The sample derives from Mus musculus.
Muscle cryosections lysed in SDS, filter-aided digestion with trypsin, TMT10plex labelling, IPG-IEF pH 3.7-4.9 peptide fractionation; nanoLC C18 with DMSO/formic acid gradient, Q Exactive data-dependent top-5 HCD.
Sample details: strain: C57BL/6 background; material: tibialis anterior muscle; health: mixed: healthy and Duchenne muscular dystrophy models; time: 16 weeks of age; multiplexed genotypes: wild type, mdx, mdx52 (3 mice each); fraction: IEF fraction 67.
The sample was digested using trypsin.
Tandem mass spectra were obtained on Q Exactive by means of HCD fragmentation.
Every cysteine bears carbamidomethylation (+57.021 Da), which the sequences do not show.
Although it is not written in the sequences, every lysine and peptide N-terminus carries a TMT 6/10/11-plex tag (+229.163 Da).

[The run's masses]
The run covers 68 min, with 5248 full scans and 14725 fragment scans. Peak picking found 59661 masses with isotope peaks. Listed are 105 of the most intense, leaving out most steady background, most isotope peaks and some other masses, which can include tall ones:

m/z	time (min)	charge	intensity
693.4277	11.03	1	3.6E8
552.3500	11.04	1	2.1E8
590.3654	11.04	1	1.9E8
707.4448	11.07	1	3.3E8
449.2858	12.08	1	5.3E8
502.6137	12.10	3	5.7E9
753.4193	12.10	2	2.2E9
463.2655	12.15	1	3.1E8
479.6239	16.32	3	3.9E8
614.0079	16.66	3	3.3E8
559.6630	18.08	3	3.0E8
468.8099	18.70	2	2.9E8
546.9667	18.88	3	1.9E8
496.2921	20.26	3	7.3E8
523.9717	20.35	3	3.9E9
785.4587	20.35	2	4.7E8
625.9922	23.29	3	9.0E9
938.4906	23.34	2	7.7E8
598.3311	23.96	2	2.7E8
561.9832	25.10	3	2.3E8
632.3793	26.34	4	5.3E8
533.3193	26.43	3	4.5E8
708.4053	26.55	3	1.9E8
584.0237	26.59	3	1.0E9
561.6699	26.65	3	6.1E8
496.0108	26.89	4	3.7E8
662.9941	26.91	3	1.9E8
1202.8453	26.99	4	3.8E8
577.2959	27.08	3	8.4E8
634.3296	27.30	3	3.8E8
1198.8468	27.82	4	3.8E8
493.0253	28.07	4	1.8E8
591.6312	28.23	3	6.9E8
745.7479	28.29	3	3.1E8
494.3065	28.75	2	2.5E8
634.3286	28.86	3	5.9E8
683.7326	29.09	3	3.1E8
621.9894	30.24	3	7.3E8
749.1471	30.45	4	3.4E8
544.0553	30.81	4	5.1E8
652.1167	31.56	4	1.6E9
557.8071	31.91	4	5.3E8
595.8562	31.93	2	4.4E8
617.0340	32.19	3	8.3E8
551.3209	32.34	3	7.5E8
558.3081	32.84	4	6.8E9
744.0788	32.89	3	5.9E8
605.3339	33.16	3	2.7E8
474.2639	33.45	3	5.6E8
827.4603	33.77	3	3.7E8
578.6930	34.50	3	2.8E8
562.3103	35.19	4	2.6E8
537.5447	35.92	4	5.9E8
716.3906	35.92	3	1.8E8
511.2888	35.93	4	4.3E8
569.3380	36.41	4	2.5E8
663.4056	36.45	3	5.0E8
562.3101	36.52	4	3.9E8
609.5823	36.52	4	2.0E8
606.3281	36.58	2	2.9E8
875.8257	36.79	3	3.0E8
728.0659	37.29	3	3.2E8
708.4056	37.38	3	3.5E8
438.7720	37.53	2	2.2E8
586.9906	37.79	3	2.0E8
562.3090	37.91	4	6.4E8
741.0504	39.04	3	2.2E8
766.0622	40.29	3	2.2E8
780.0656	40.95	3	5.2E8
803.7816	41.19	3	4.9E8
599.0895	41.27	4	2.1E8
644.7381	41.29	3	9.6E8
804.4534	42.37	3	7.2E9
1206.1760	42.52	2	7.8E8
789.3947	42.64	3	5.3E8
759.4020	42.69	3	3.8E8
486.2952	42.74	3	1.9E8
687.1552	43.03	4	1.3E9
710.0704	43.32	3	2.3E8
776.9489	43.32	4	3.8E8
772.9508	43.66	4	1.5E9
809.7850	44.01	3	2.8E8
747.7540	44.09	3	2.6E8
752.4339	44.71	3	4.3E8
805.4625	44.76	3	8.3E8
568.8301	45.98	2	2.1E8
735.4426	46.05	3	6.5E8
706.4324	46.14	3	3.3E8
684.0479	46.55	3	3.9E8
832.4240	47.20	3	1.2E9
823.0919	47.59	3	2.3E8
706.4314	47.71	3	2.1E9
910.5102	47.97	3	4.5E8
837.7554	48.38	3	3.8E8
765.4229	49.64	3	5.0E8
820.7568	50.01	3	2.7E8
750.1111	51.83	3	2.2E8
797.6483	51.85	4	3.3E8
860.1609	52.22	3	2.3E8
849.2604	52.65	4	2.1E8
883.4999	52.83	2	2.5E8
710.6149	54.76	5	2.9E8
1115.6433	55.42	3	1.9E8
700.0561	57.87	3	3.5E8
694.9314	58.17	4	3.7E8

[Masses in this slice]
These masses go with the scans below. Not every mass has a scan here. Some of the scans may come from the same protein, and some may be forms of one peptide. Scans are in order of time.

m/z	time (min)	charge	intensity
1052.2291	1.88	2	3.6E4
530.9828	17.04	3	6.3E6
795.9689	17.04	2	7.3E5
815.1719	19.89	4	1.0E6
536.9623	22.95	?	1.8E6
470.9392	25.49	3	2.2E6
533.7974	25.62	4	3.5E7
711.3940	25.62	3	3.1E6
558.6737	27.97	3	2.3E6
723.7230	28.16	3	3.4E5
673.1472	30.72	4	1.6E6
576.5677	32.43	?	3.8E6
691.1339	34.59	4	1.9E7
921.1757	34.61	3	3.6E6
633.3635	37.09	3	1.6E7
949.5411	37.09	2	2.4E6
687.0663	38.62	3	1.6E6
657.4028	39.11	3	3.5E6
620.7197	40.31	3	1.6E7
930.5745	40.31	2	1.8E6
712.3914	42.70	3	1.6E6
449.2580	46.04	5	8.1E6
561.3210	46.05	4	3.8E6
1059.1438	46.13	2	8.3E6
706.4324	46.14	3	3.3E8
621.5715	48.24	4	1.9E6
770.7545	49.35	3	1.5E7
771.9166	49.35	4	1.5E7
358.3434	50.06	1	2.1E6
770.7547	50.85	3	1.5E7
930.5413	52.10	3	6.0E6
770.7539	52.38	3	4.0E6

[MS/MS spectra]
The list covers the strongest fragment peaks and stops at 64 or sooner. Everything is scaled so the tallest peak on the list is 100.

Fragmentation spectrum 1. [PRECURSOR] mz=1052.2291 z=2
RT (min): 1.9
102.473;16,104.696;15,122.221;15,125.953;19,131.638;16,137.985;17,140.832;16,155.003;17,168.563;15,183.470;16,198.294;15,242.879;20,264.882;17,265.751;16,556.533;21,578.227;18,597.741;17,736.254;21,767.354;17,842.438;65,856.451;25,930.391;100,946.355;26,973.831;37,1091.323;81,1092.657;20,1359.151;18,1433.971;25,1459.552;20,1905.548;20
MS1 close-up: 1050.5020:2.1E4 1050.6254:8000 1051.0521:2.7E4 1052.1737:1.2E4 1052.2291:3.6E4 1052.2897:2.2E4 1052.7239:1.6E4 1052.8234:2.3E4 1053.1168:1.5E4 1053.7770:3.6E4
First choice: not identified

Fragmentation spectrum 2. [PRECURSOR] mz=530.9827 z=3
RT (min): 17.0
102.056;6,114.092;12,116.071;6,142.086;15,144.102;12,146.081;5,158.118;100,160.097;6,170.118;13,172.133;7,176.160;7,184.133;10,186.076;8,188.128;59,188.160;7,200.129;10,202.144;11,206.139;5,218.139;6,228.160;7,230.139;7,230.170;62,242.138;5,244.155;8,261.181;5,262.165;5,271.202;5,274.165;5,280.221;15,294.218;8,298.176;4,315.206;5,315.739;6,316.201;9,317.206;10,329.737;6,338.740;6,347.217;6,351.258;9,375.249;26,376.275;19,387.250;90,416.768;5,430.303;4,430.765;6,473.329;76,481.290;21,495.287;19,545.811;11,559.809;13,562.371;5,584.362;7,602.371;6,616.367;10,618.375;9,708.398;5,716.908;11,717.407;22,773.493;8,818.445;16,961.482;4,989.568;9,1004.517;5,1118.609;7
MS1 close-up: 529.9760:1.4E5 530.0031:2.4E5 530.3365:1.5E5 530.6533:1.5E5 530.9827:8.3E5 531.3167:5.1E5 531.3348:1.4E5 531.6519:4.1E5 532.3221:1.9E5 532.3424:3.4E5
First choice: KADSEEPK - almost certain
From: Nuclear pore complex protein Nup153 (Nup153, E9Q3G8)
Peaks accounted for:
102.056  E immonium
230.170  intact tag
294.218  b1++
329.737  b2++
376.275  y1
387.250  b3++
430.765  b4++
473.329  y2
495.287  b5++
559.809  b6++
584.362  y3-H2O
602.371  y3
773.493  b3
818.445  y5
989.568  b5
1004.517  y7
1118.609  b6

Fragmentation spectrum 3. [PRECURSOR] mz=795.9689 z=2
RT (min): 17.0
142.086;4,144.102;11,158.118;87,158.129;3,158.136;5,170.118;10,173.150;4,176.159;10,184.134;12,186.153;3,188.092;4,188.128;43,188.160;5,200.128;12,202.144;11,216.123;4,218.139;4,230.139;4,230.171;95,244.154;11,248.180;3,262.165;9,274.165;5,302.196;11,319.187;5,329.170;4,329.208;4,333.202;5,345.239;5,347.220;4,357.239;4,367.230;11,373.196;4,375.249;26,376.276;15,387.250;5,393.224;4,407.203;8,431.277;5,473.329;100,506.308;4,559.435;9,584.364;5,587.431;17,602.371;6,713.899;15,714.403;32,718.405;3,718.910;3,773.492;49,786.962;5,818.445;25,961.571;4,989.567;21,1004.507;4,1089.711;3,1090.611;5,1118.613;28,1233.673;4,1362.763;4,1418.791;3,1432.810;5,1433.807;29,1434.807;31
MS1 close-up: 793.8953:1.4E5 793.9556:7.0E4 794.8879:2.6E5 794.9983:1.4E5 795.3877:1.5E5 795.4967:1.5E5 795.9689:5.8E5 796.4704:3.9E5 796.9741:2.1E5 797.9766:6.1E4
The same neutral mass as scan 2, at another charge and at about the same time. The peaks in common include scan 2's b3, b5, b6, y1, y2, y3, y5 and y7.
First choice: KADSEEPK - almost certain
From: Nuclear pore complex protein Nup153 (Nup153, E9Q3G8)
Peaks accounted for:
230.171  intact tag
376.276  y1
473.329  y2
559.435  a1
584.364  y3-H2O
587.431  b1
602.371  y3
773.492  b3
786.962  precursor-H2O++
818.445  y5
961.571  a5
989.567  b5
1004.507  y7
1090.611  a6
1118.613  b6

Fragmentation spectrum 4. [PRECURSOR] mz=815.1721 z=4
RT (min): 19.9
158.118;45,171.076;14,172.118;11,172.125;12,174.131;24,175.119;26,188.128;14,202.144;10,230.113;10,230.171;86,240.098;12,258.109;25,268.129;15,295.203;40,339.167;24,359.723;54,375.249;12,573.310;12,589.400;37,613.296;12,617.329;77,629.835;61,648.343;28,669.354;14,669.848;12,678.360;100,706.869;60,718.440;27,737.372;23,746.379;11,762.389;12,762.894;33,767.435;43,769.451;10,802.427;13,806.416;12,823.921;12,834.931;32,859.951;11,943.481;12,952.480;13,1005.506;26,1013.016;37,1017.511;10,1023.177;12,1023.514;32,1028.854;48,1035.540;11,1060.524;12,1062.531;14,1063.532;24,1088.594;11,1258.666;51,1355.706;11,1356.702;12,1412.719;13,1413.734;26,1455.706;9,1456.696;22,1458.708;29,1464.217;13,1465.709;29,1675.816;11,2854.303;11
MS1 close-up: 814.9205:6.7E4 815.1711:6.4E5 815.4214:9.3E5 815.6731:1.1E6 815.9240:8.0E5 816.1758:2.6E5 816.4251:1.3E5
First choice: unassigned

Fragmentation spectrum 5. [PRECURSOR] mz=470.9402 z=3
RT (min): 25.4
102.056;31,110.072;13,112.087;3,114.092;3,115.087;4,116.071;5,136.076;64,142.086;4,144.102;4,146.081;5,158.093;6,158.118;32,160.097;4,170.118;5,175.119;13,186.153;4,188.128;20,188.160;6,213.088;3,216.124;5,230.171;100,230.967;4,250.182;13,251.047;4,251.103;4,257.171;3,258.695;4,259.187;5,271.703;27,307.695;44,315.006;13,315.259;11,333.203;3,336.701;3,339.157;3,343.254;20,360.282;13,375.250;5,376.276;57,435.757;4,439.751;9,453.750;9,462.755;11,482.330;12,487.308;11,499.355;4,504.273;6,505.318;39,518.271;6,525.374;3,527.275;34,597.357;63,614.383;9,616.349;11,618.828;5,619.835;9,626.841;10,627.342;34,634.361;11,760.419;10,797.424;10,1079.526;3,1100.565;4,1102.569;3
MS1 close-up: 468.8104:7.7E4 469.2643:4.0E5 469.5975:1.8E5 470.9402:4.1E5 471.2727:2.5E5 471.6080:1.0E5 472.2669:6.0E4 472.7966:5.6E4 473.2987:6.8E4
First choice: LRDYEEK - almost certain
From: Protein Hook homolog 1 (Hook1, Q8BIL5)
Peaks accounted for:
102.056  E immonium
112.087  R-NH3 immonium
136.076  Y immonium
230.171  intact tag
250.182  b2++
307.695  b3++
315.259  a1
343.254  b1
376.276  y1
453.750  b5++
482.330  b2-NH3
487.308  y2-H2O
499.355  b2
505.318  y2
518.271  b6++
597.357  b3-NH3
614.383  b3
616.349  y3-H2O
634.361  y3
760.419  b4-NH3
797.424  y4

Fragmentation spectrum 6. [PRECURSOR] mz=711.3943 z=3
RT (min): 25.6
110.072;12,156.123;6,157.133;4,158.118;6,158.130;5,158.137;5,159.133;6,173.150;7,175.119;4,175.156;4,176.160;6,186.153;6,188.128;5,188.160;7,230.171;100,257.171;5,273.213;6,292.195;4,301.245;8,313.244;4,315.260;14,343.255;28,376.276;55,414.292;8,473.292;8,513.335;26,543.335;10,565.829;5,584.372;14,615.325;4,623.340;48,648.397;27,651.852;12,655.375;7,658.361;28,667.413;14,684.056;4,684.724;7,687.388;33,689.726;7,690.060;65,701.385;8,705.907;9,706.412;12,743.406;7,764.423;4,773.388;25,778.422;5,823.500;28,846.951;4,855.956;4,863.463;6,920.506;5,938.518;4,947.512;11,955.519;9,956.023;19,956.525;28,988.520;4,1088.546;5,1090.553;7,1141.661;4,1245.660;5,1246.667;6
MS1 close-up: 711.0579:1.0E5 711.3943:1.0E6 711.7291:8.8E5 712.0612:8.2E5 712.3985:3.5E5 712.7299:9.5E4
First choice: LAEDDKDGVM[Oxidation]AHK - almost certain
From: Ubiquitin carboxyl-terminal hydrolase 9X (Usp9x, P70398) (or a close relative)
Peaks accounted for:
110.072  H immonium
230.171  intact tag
257.171  y2++
315.260  a1
343.255  b1
376.276  y1
414.292  b2
513.335  y2
543.335  b3
565.829  b6++
584.372  y3
623.340  b7++
651.852  b8++
658.361  b4
667.413  y4-CH4SO
690.060  precursor-CH4SO+++
701.385  b9++
773.388  b5
823.500  y6-CH4SO

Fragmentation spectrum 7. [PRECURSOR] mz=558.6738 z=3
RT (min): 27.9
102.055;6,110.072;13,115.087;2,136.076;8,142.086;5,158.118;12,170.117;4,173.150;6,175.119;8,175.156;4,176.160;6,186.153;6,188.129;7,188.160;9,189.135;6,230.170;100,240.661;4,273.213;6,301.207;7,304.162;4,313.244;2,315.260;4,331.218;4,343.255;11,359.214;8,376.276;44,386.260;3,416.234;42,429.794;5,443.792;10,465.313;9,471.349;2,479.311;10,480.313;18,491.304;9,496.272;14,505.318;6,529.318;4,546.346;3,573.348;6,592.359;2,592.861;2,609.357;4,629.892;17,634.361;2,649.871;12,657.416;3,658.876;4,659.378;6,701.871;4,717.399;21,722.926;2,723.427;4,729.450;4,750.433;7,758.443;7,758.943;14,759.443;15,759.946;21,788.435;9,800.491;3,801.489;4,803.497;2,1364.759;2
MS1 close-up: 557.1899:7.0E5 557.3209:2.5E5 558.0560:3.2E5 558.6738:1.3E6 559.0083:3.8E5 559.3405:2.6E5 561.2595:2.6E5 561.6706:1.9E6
First choice: ADIKAPEDK - almost certain
From: ATP synthase F(1) complex subunit gamma, mitochondrial (Atp5f1c, Q91VR2)
Peaks accounted for:
102.055  E immonium
230.170  intact tag
273.213  a1
301.207  b1
376.276  y1
416.234  b2
443.792  b4++
479.311  b5++
491.304  y2
529.318  b3
573.348  y6++
592.359  b7++
592.861  b7++ M+1
629.892  y7++
649.871  b8++
657.416  DIKA internal
717.399  y4
788.435  y5

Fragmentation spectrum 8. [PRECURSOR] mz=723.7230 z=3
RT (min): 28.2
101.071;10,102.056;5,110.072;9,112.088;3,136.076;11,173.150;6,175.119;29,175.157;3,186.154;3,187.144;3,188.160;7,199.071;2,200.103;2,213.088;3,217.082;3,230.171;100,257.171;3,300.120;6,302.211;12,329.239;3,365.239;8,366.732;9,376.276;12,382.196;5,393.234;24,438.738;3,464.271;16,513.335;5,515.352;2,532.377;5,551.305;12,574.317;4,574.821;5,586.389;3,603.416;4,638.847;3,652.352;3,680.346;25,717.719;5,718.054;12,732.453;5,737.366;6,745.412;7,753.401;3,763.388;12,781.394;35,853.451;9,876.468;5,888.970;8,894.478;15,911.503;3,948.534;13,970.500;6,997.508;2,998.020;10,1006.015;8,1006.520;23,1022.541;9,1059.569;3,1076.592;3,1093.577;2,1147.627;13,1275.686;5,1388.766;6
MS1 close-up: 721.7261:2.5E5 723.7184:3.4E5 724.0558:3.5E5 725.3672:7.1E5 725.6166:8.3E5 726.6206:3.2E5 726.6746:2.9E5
First choice: YASETLQAQSEEAKR - almost certain
From: Pre-mRNA-splicing factor ISY1 homolog (Isy1, Q69ZQ2)
Peaks accounted for:
101.071  Q immonium
102.056  E immonium
112.088  R-NH3 immonium
136.076  Y immonium
175.119  y1
199.071  SE-H2O internal
200.103  QA internal
217.082  SE internal
230.171  intact tag
302.211  y3++
365.239  a1
366.732  y4++
393.234  b1
464.271  b2
515.352  y2-NH3
532.377  y2
551.305  b3
574.317  y8++
574.821  y8++ M+1
586.389  y3-NH3
603.416  y3
652.352  a4
680.346  b4
717.719  precursor-H2O+++
718.054  precursor-NH3+++
732.453  y4
745.412  y11++
753.401  a5
763.388  b5-H2O
781.394  b5
853.451  y13++
876.468  b6-H2O
888.970  y14++
894.478  b6
948.534  y6
998.020  b14++
1022.541  b7
1059.569  y7-NH3
1076.592  y7
1093.577  b8
1147.627  y8
1275.686  y9
1388.766  y10

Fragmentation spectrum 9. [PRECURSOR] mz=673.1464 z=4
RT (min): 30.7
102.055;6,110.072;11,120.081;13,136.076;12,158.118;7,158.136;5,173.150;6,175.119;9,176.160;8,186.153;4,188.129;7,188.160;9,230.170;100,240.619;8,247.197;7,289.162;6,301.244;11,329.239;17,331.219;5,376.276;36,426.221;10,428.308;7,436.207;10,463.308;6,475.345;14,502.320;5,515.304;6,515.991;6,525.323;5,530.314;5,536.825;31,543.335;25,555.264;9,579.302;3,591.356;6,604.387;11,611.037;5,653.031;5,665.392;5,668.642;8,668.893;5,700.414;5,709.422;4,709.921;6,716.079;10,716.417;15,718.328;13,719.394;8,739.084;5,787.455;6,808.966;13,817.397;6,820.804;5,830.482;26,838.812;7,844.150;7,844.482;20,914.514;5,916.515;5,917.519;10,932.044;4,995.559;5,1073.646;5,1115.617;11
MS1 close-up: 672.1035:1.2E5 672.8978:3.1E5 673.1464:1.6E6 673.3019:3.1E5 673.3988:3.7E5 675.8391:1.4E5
First choice: VVDKGN[Deamidated]GSKPTSPEEVK picked at isotope +1 - highly likely
From: Collagen alpha-1(XIV) chain (Col14a1, Q80X19)
Peaks accounted for:
102.055  E immonium
230.170  intact tag
301.244  a1
329.239  b1
376.276  y1
428.308  b2
475.345  y2
502.320  GSK internal
525.323  b9+++
530.314  DKG internal
536.825  b6++
543.335  b3
591.356  b11+++
604.387  y3
668.642  precursor-NH3++++
668.893  precursor-NH3++++ M+1
716.079  y14+++
716.417  y14+++ M+1
787.455  y16+++
808.966  y11++
830.482  y5
917.519  y6
1115.617  y8

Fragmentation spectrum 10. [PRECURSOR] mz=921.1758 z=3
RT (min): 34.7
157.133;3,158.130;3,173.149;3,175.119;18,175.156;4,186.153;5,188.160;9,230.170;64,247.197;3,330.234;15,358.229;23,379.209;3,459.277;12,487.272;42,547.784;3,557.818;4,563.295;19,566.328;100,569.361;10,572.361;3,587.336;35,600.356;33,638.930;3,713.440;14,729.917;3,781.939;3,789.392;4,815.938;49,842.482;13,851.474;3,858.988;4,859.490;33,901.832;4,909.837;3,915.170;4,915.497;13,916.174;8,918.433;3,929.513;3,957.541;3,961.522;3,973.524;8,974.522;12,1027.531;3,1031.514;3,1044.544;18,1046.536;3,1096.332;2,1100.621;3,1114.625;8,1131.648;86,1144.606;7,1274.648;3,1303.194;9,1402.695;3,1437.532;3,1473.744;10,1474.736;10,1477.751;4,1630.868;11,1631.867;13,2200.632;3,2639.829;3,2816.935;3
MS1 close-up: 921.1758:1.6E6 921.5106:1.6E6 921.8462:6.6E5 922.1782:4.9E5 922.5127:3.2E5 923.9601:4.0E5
First choice: QEILESDGKGDPNKPSGFR - almost certain
From: PDZ and LIM domain protein 1 (Pdlim1, O70400)
Peaks accounted for:
175.119  y1
230.170  intact tag
330.234  a1
358.229  b1
379.209  y3
459.277  a2
487.272  b2
557.818  y8-NH3++
563.295  y5
566.328  y8++
569.361  PNK internal
572.361  a3
587.336  DGKG internal
600.356  b3
713.440  b4
729.917  b9++
815.938  b11++
842.482  b5
859.490  y12++
915.170  precursor-H2O+++
915.497  precursor-NH3+++
929.513  b6
1044.544  b7
1114.625  y8-NH3
1131.648  y8
1630.868  b11
1631.867  b11 M+1

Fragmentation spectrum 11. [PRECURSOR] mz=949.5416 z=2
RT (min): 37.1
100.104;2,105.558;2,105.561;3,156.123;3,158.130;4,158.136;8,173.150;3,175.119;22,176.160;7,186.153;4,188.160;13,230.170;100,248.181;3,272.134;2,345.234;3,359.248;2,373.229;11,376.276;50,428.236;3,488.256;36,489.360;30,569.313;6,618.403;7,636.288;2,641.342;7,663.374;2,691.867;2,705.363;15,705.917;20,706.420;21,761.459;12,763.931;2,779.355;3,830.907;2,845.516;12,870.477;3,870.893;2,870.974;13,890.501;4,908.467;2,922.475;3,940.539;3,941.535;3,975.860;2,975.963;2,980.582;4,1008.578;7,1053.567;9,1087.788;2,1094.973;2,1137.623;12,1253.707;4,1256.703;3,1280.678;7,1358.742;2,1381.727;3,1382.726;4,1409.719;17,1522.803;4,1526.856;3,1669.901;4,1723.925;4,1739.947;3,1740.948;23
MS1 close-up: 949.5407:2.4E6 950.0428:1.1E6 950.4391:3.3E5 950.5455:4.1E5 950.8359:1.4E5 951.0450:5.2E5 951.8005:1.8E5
First choice: E[Methyl]DKYEE[Methyl]EIK - highly likely
From: Tropomyosin alpha-1 chain (Tpm1, P58771) (or a close relative)
Peaks accounted for:
230.170  intact tag
345.234  a1
359.248  y1-NH3
373.229  b1
376.276  y1
488.256  b2
489.360  y2
569.313  b5++
618.403  y3
705.363  b7++
705.917  y7++
706.420  y7++ M+1
761.459  y4
845.516  b3
890.501  y5
940.539  precursor-H2O++
980.582  a4
1008.578  b4
1053.567  y6
1137.623  b5
1280.678  b6
1381.727  a7
1382.726  a7 M+1
1409.719  b7
1522.803  b8

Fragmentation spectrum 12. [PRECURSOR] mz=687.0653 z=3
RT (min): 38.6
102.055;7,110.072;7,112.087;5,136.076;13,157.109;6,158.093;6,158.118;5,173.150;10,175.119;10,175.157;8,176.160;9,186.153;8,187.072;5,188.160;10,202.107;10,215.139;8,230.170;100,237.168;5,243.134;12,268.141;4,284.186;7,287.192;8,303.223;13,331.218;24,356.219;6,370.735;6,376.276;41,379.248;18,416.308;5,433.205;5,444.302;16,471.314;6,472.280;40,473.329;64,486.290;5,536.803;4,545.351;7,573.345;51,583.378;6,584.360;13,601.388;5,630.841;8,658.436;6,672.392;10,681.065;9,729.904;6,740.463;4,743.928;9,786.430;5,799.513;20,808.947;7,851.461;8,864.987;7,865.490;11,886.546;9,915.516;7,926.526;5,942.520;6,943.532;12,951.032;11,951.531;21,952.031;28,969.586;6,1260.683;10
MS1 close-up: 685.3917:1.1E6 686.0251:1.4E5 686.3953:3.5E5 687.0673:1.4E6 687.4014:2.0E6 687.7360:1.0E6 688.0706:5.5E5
First choice: TLELISTEGERQPK - almost certain
From: Nuclear pore complex protein Nup214 (Nup214, Q80U93)
Peaks accounted for:
102.055  E immonium
112.087  R-NH3 immonium
187.072  EG internal
215.139  LE-CO internal
230.170  intact tag
237.168  y2++
243.134  LE internal
303.223  a1
331.218  b1
356.219  LEL internal
370.735  y4-NH3++
376.276  y1
379.248  y4++
416.308  a2
444.302  b2
472.280  y6++
473.329  y2
536.803  y7++
545.351  a3
573.345  b3
583.378  y3-H2O
584.360  y3-NH3
601.388  y3
630.841  y9++
681.065  precursor-H2O+++
729.904  b11++
740.463  y4-NH3
743.928  y11++
799.513  b5
864.987  y13++
865.490  y13++ M+1
886.546  b6
926.526  y6-NH3
969.586  b7-H2O
1260.683  y9

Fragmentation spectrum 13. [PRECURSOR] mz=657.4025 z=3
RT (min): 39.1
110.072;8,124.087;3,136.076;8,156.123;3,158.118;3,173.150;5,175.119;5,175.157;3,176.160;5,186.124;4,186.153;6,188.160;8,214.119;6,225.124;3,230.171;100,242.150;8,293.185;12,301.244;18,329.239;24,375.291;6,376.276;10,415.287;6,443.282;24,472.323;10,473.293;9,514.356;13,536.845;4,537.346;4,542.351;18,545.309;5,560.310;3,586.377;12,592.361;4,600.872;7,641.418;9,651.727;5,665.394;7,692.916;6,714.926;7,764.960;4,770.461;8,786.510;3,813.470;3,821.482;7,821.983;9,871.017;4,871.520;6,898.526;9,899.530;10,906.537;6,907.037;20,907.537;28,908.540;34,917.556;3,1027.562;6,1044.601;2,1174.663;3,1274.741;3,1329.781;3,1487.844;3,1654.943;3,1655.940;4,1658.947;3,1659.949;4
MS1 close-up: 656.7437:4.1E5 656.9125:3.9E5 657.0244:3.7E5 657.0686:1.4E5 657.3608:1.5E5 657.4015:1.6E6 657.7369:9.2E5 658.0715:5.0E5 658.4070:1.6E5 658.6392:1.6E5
First choice: VNVVEQEKID[Dehydrated]K - highly likely
From: Alpha-enolase (Eno1, P17182)
Peaks accounted for:
230.171  intact tag
301.244  a1
329.239  b1
376.276  y1
415.287  a2
443.282  b2
472.323  y4++
473.293  y2
514.356  a3
536.845  y5++
537.346  y5++ M+1
542.351  b3
586.377  y3
592.361  y6-NH3++
600.872  y6++
641.418  b4
651.727  precursor-NH3+++
665.394  y7++
692.916  b8++
714.926  y8++
770.461  b5
821.482  y10++
821.983  y10++ M+1
898.526  b6
1027.562  b7
1329.781  y7

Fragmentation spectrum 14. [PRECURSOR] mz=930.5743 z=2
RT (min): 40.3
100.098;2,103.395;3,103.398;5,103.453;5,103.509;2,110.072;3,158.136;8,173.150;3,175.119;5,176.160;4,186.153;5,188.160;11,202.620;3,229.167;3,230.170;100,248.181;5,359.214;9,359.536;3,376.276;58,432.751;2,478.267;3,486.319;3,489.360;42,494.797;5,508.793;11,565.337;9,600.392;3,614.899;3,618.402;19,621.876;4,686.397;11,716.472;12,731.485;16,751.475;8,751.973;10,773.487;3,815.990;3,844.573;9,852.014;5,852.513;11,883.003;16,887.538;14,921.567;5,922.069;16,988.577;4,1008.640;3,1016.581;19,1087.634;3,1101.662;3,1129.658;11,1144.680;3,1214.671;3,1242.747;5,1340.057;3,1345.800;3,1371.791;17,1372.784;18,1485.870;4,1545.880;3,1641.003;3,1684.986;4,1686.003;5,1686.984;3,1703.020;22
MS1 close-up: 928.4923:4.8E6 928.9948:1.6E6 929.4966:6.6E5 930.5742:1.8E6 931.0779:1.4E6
First choice: EKGNEILELK - almost certain
From: Nucleoprotein TPR (Tpr, F6ZDS4)
Peaks accounted for:
230.170  intact tag
359.214  b1
376.276  y1
489.360  y2
508.793  b5++
565.337  b6++
600.392  y3-H2O
618.402  y3
621.876  b7++
686.397  b8++
716.472  b2
731.485  y4
751.475  y9++
751.973  y9++ M+1
773.487  b3
844.573  y5
887.538  b4
921.567  precursor-H2O++
922.069  precursor-NH3++
1016.581  b5
1101.662  a6
1129.658  b6
1144.680  y8
1242.747  b7
1371.791  b8
1372.784  b8 M+1

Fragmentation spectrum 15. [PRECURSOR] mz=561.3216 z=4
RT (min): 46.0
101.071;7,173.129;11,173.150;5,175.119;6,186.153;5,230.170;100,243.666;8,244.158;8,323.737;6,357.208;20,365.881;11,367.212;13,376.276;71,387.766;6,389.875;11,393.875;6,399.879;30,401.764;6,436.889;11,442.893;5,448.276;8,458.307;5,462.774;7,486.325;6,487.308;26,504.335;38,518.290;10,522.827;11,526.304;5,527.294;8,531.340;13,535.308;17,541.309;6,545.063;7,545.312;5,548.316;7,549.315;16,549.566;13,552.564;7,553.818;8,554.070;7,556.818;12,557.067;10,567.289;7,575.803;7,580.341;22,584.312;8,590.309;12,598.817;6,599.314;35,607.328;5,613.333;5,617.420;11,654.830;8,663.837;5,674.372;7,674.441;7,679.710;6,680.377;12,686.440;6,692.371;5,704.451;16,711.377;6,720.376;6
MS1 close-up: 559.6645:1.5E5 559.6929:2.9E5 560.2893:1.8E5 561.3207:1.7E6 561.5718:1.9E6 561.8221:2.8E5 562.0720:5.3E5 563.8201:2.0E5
First choice: SKQLEDELVSLQK and a calcium ion in place of two protons (+37.947 Da), position not fixed by the fragments - highly likely
From: Tropomyosin alpha-1 chain (Tpm1, P58771)
Peaks accounted for:
101.071  Q immonium
230.170  intact tag
244.158  y2-NH3++
376.276  y1
401.764  b3++
458.307  b4++
486.325  y2-H2O
487.308  y2-NH3
504.335  y2
522.827  b5++
556.818  precursor-H2O++++
557.067  precursor-NH3++++
590.309  b6-H2O++
599.314  b6++
617.420  y3
654.830  b7-H2O++
663.837  b7++
686.440  y4-H2O
704.451  y4
711.377  b8-H2O++
720.376  b8++

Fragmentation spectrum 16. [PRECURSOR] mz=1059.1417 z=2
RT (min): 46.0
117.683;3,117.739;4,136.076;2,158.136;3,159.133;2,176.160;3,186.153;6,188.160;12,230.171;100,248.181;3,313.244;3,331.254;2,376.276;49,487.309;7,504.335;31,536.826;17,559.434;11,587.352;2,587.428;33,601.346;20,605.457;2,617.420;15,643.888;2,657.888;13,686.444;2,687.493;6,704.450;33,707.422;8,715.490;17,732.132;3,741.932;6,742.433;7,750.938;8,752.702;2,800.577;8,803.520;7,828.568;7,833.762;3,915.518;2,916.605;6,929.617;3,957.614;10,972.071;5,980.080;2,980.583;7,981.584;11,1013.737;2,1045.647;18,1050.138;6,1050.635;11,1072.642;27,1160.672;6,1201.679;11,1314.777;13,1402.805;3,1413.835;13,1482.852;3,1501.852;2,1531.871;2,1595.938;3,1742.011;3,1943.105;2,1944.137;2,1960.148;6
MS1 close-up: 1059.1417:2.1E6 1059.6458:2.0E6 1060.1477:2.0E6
Against scan 15, this peptide measures about 124.99 Da lighter. Shared peaks include scan 15's y1, y2, y3 and y4. Moved by the same mass, divided by the ion's charge: scan 15's b7++ to 601.346 (b6++ here), b8++ to 657.888 (b7++ here).
First choice: KQLEDELVSLQK - almost certain
From: Tropomyosin alpha-1 chain (Tpm1, P58771)
Peaks accounted for:
230.171  intact tag
376.276  y1
487.309  y2-NH3
504.335  y2
559.434  a1
587.428  b1
601.346  b6++
617.420  y3
657.888  b7++
686.444  y4-H2O
687.493  a2
704.450  y4
707.422  b8++
715.490  b2
741.932  b9-H2O++
742.433  b9-H2O++ M+1
750.938  b9++
800.577  a3
803.520  y5
828.568  b3
916.605  y6
929.617  a4
957.614  b4
1045.647  y7
1050.138  precursor-H2O++
1050.635  precursor-NH3++
1072.642  b5
1160.672  y8
1201.679  b6
1314.777  b7
1402.805  y10
1413.835  b8
1482.852  b9-H2O
1595.938  b10-H2O
1742.011  b11

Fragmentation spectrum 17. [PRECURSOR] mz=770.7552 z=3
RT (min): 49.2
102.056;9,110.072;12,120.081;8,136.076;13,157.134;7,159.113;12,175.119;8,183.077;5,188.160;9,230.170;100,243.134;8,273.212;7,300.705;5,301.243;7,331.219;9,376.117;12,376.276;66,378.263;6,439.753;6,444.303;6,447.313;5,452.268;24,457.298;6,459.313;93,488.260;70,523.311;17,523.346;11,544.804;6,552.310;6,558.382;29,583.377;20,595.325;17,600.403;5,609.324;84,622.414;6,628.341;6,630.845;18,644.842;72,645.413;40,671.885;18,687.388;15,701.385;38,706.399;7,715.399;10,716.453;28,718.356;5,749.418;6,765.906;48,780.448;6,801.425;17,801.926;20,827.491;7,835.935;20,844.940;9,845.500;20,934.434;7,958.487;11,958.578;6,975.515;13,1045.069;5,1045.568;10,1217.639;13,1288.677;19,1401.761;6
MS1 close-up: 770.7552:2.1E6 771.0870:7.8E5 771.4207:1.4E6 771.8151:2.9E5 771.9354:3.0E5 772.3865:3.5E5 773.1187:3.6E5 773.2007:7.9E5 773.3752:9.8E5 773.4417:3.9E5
First choice: TIRPM[Dioxidation]DIEAIEASVM[Oxidation]K - highly likely
From: Pyruvate dehydrogenase E1 component subunit beta, mitochondrial (Pdhb, Q9D051)
Peaks accounted for:
102.056  E immonium
230.170  intact tag
243.134  IE internal
300.705  b3++
331.219  b1
376.117  PM[Dioxidation]D internal
376.276  y1
444.303  b2
459.313  y2-CH4SO
488.260  b6++
523.311  y2
544.804  b7++
558.382  y3-CH4SO
583.377  b3-NH3
600.403  b3
609.324  b8++
644.842  b9++
645.413  y4-CH4SO
701.385  b10++
716.453  y5-CH4SO
749.418  precursor-CH4SO+++
765.906  b11++
780.448  y5
801.425  b12++
801.926  b12++ M+1
835.935  b13-H2O++
844.940  b13++
958.487  b6-NH3
958.578  y7-CH4SO
975.515  b6
1217.639  b8
1288.677  b9
1401.761  b10

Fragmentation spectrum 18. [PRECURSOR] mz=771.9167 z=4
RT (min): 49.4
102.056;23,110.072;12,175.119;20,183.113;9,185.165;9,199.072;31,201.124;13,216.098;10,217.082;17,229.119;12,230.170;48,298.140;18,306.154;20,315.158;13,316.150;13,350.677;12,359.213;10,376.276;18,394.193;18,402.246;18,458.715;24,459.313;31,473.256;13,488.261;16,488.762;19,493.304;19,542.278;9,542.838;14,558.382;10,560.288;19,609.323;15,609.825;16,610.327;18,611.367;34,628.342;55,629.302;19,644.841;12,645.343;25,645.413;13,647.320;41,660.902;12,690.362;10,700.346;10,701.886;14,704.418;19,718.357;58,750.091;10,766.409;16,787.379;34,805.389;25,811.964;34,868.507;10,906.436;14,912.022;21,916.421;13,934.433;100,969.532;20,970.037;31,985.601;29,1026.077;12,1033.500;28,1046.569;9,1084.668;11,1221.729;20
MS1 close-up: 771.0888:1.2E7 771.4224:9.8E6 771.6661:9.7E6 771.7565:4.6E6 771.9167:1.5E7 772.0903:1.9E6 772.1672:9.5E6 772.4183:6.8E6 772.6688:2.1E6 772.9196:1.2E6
First choice: ENSSASEVLDSLSQSVHVKPENLR picked at isotope +1 - almost certain
From: Ubiquitin carboxyl-terminal hydrolase 19 (Usp19, Q3UJD6)
Peaks accounted for:
102.056  E immonium
110.072  H immonium
175.119  y1
183.113  SL-H2O internal
199.072  SE-H2O internal
201.124  SL internal
216.098  SQ internal
217.082  SE internal
229.119  EV internal
230.170  intact tag
298.140  SEV-H2O internal
316.150  SEV internal
359.213  b1
402.246  y3
473.256  b2
493.304  y6++
542.278  b3-H2O
542.838  y7++
560.288  b3
610.327  y5-H2O
611.367  y8++
628.342  y5
647.320  b4
660.902  y9++
690.362  a5
700.346  b5-H2O
704.418  y10++
718.357  b5
787.379  b6-H2O
805.389  b6
811.964  y12++
868.507  y13++
906.436  a7
912.022  y14++
916.421  b7-H2O
934.433  b7
969.532  y15++
970.037  y15++ M+1
985.601  y6
1026.077  y16++
1033.500  b8
1084.668  y7
1221.729  y8

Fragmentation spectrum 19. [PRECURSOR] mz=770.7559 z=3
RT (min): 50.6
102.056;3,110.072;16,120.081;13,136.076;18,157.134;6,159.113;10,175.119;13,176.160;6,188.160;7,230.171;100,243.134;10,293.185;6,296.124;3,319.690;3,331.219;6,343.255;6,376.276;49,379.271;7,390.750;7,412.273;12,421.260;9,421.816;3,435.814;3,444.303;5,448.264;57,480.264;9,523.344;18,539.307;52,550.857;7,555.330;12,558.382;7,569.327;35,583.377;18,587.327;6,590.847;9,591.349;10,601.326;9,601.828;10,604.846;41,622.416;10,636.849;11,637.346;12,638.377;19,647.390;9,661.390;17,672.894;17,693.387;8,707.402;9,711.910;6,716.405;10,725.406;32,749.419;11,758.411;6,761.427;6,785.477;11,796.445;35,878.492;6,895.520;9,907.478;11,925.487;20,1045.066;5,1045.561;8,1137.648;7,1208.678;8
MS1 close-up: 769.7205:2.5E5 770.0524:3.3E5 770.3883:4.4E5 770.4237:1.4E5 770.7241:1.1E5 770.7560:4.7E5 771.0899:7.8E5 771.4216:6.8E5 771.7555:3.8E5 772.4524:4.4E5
The same precursor as scan 17. A modification may sit on another residue here, which would move the fragments between the two sites. Recurring here: scan 17's b1, b2 and y1.
First choice: TIRPM[Oxidation]DIEAIEASVM[Dioxidation]K - highly likely; alternatively TIRP[Oxidation]MDIEAIEASVM[Dioxidation]K - less likely
From: Pyruvate dehydrogenase E1 component subunit beta, mitochondrial (Pdhb, Q9D051)
Peaks accounted for (top candidate):
102.056  E immonium
230.171  intact tag
319.690  y3++
331.219  b1
376.276  y1
444.303  b2
480.264  b6++
539.307  y2
583.377  b3-NH3
601.326  b8++
601.828  b8++ M+1
636.849  b9++
637.346  b9++ M+1
638.377  y3
693.387  b10++
707.402  y4-H2O
725.406  y4
749.419  precursor-CH4SO+++
796.445  y5
895.520  b6-CH4SO
907.478  y6-H2O
925.487  y6
1137.648  b8-CH4SO
1208.678  b9-CH4SO

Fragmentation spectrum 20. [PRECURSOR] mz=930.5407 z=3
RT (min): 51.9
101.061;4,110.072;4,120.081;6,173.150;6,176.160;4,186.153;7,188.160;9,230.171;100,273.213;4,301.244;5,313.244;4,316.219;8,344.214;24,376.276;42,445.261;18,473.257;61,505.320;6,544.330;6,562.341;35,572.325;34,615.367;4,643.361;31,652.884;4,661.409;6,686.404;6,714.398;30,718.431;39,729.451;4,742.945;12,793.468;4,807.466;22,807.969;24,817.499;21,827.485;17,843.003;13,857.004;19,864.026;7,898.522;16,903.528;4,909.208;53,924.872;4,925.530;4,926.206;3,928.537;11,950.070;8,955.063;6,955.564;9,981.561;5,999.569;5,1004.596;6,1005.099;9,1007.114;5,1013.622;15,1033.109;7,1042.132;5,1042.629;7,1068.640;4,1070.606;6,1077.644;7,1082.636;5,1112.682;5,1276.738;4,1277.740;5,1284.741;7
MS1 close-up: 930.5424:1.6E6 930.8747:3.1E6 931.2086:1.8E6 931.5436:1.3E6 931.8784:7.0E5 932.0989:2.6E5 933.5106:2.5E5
First choice: NEVAALTAAGKEVM[Oxidation]IVGVGEK - almost certain
From: ATP synthase F(1) complex subunit gamma, mitochondrial (Atp5f1c, Q91VR2)
Peaks accounted for:
230.171  intact tag
316.219  a1
344.214  b1
376.276  y1
445.261  a2
473.257  b2
505.320  y2
544.330  a3
562.341  y3
572.325  b3
615.367  a4
643.361  b4
661.409  y4
686.404  a5
714.398  b5
718.431  y5
742.945  b11++
807.466  b12++
807.969  b12++ M+1
817.499  y6
827.485  b6
857.004  b13++
909.208  precursor-CH4SO+++
924.872  precursor-NH3+++
928.537  b7
981.561  b8-H2O
999.569  b8
1013.622  y8-CH4SO
1070.606  b9
1112.682  y9-CH4SO

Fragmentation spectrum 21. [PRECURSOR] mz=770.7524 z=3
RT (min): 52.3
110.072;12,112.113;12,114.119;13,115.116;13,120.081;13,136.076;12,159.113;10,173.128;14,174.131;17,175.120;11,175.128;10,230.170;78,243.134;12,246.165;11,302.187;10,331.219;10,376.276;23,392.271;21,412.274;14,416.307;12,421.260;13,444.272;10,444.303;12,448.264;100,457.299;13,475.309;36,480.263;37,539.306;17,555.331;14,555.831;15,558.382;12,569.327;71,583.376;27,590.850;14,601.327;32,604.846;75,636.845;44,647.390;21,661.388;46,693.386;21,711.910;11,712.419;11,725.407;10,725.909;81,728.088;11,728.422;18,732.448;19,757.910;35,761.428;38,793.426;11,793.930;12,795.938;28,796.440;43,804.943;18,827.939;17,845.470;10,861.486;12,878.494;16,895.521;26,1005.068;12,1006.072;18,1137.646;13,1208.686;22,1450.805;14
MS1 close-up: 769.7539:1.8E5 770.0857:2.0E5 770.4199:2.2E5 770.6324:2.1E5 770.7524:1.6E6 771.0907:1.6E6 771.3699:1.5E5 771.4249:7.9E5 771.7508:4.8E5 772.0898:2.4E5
Same precursor as scan 17, but 3 min later. A modification may sit on another residue here, which would move the fragments between the two sites. Recurring here: scan 17's b1, b2 and y1.
First choice: TIRPM[Oxidation]DIEAIEASVM[Dioxidation]K - highly likely; alternatively TIRP[Oxidation]MDIEAIEASVM[Dioxidation]K - less likely
From: Pyruvate dehydrogenase E1 component subunit beta, mitochondrial (Pdhb, Q9D051)
Peaks accounted for (top candidate):
230.170  intact tag
331.219  b1
376.276  y1
416.307  a2
444.303  b2
480.263  b6++
539.306  y2
583.376  b3-NH3
601.327  b8++
636.845  b9++
693.386  b10++
725.407  y4
757.910  b11++
793.426  b12++
793.930  b12++ M+1
796.440  y5
827.939  b13-H2O++
895.521  b6-CH4SO
1137.646  b8-CH4SO
1208.686  b9-CH4SO
1450.805  b11-CH4SO

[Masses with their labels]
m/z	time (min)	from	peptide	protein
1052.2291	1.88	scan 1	not assigned	-
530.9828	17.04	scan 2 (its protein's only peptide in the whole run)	KADSEEPK	Nup153 (rests on one peptide)
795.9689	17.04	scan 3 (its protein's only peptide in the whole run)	KADSEEPK	Nup153 (rests on one peptide)
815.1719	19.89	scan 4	not assigned	-
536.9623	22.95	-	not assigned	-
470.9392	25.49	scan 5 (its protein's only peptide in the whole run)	LRDYEEK	Hook1 (rests on one peptide)
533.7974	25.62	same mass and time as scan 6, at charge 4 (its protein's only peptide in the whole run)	LAEDDKDGVM[Oxidation]AHK	Usp9x (or a close relative) (rests on one peptide)
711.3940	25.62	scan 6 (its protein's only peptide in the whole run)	LAEDDKDGVM[Oxidation]AHK	Usp9x (or a close relative) (rests on one peptide)
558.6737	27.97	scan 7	ADIKAPEDK	Atp5f1c
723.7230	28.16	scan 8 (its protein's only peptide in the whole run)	YASETLQAQSEEAKR	Isy1 (rests on one peptide)
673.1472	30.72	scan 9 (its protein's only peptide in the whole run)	VVDKGN[Deamidated]GSKPTSPEEVK picked at isotope +1	Col14a1 (rests on one peptide)
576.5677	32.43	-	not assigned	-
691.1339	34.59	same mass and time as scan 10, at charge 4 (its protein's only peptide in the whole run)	QEILESDGKGDPNKPSGFR	Pdlim1 (rests on one peptide)
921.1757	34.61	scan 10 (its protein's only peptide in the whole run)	QEILESDGKGDPNKPSGFR	Pdlim1 (rests on one peptide)
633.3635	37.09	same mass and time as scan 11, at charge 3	E[Methyl]DKYEE[Methyl]EIK	Tpm1 (or a close relative)
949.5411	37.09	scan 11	E[Methyl]DKYEE[Methyl]EIK	Tpm1 (or a close relative)
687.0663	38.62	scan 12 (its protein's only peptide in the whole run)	TLELISTEGERQPK	Nup214 (rests on one peptide)
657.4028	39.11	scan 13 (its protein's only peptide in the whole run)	VNVVEQEKID[Dehydrated]K	Eno1 (rests on one peptide)
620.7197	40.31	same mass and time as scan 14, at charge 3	EKGNEILELK	Tpr
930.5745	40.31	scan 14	EKGNEILELK	Tpr
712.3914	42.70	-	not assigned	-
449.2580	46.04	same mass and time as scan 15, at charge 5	SKQLEDELVSLQK with a calcium ion in place of two protons (+37.947 Da); the site is not settled	Tpm1
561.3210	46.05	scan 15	SKQLEDELVSLQK, carrying a calcium ion in place of two protons (+37.947 Da) at an undetermined site	Tpm1
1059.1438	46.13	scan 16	KQLEDELVSLQK	Tpm1
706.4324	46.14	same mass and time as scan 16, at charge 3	KQLEDELVSLQK	Tpm1
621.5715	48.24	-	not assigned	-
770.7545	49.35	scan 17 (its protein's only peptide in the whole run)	TIRPM[Dioxidation]DIEAIEASVM[Oxidation]K	Pdhb (rests on one peptide)
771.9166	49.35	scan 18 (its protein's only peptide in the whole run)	ENSSASEVLDSLSQSVHVKPENLR picked at isotope +1	Usp19 (rests on one peptide)
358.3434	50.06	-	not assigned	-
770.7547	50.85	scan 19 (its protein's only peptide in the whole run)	TIRPM[Oxidation]DIEAIEASVM[Dioxidation]K (site uncertain)	Pdhb (rests on one peptide)
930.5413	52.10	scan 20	NEVAALTAAGKEVM[Oxidation]IVGVGEK	Atp5f1c
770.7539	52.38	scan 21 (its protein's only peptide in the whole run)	TIRPM[Oxidation]DIEAIEASVM[Dioxidation]K (site uncertain)	Pdhb (rests on one peptide)

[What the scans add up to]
- Scans 7 and 20: 2 peptides of ATP synthase F(1) complex subunit gamma, mitochondrial (Atp5f1c, Q91VR2). These scans cover residues 80-88 and 116-136 of its 298 residues.
- Scans 11, 15 and 16: 3 peptides of Tropomyosin alpha-1 chain (Tpm1, P58771). These scans cover residues 36-48 and 218-226 of its 284 residues. 1 of the peptides could also come from a close relative.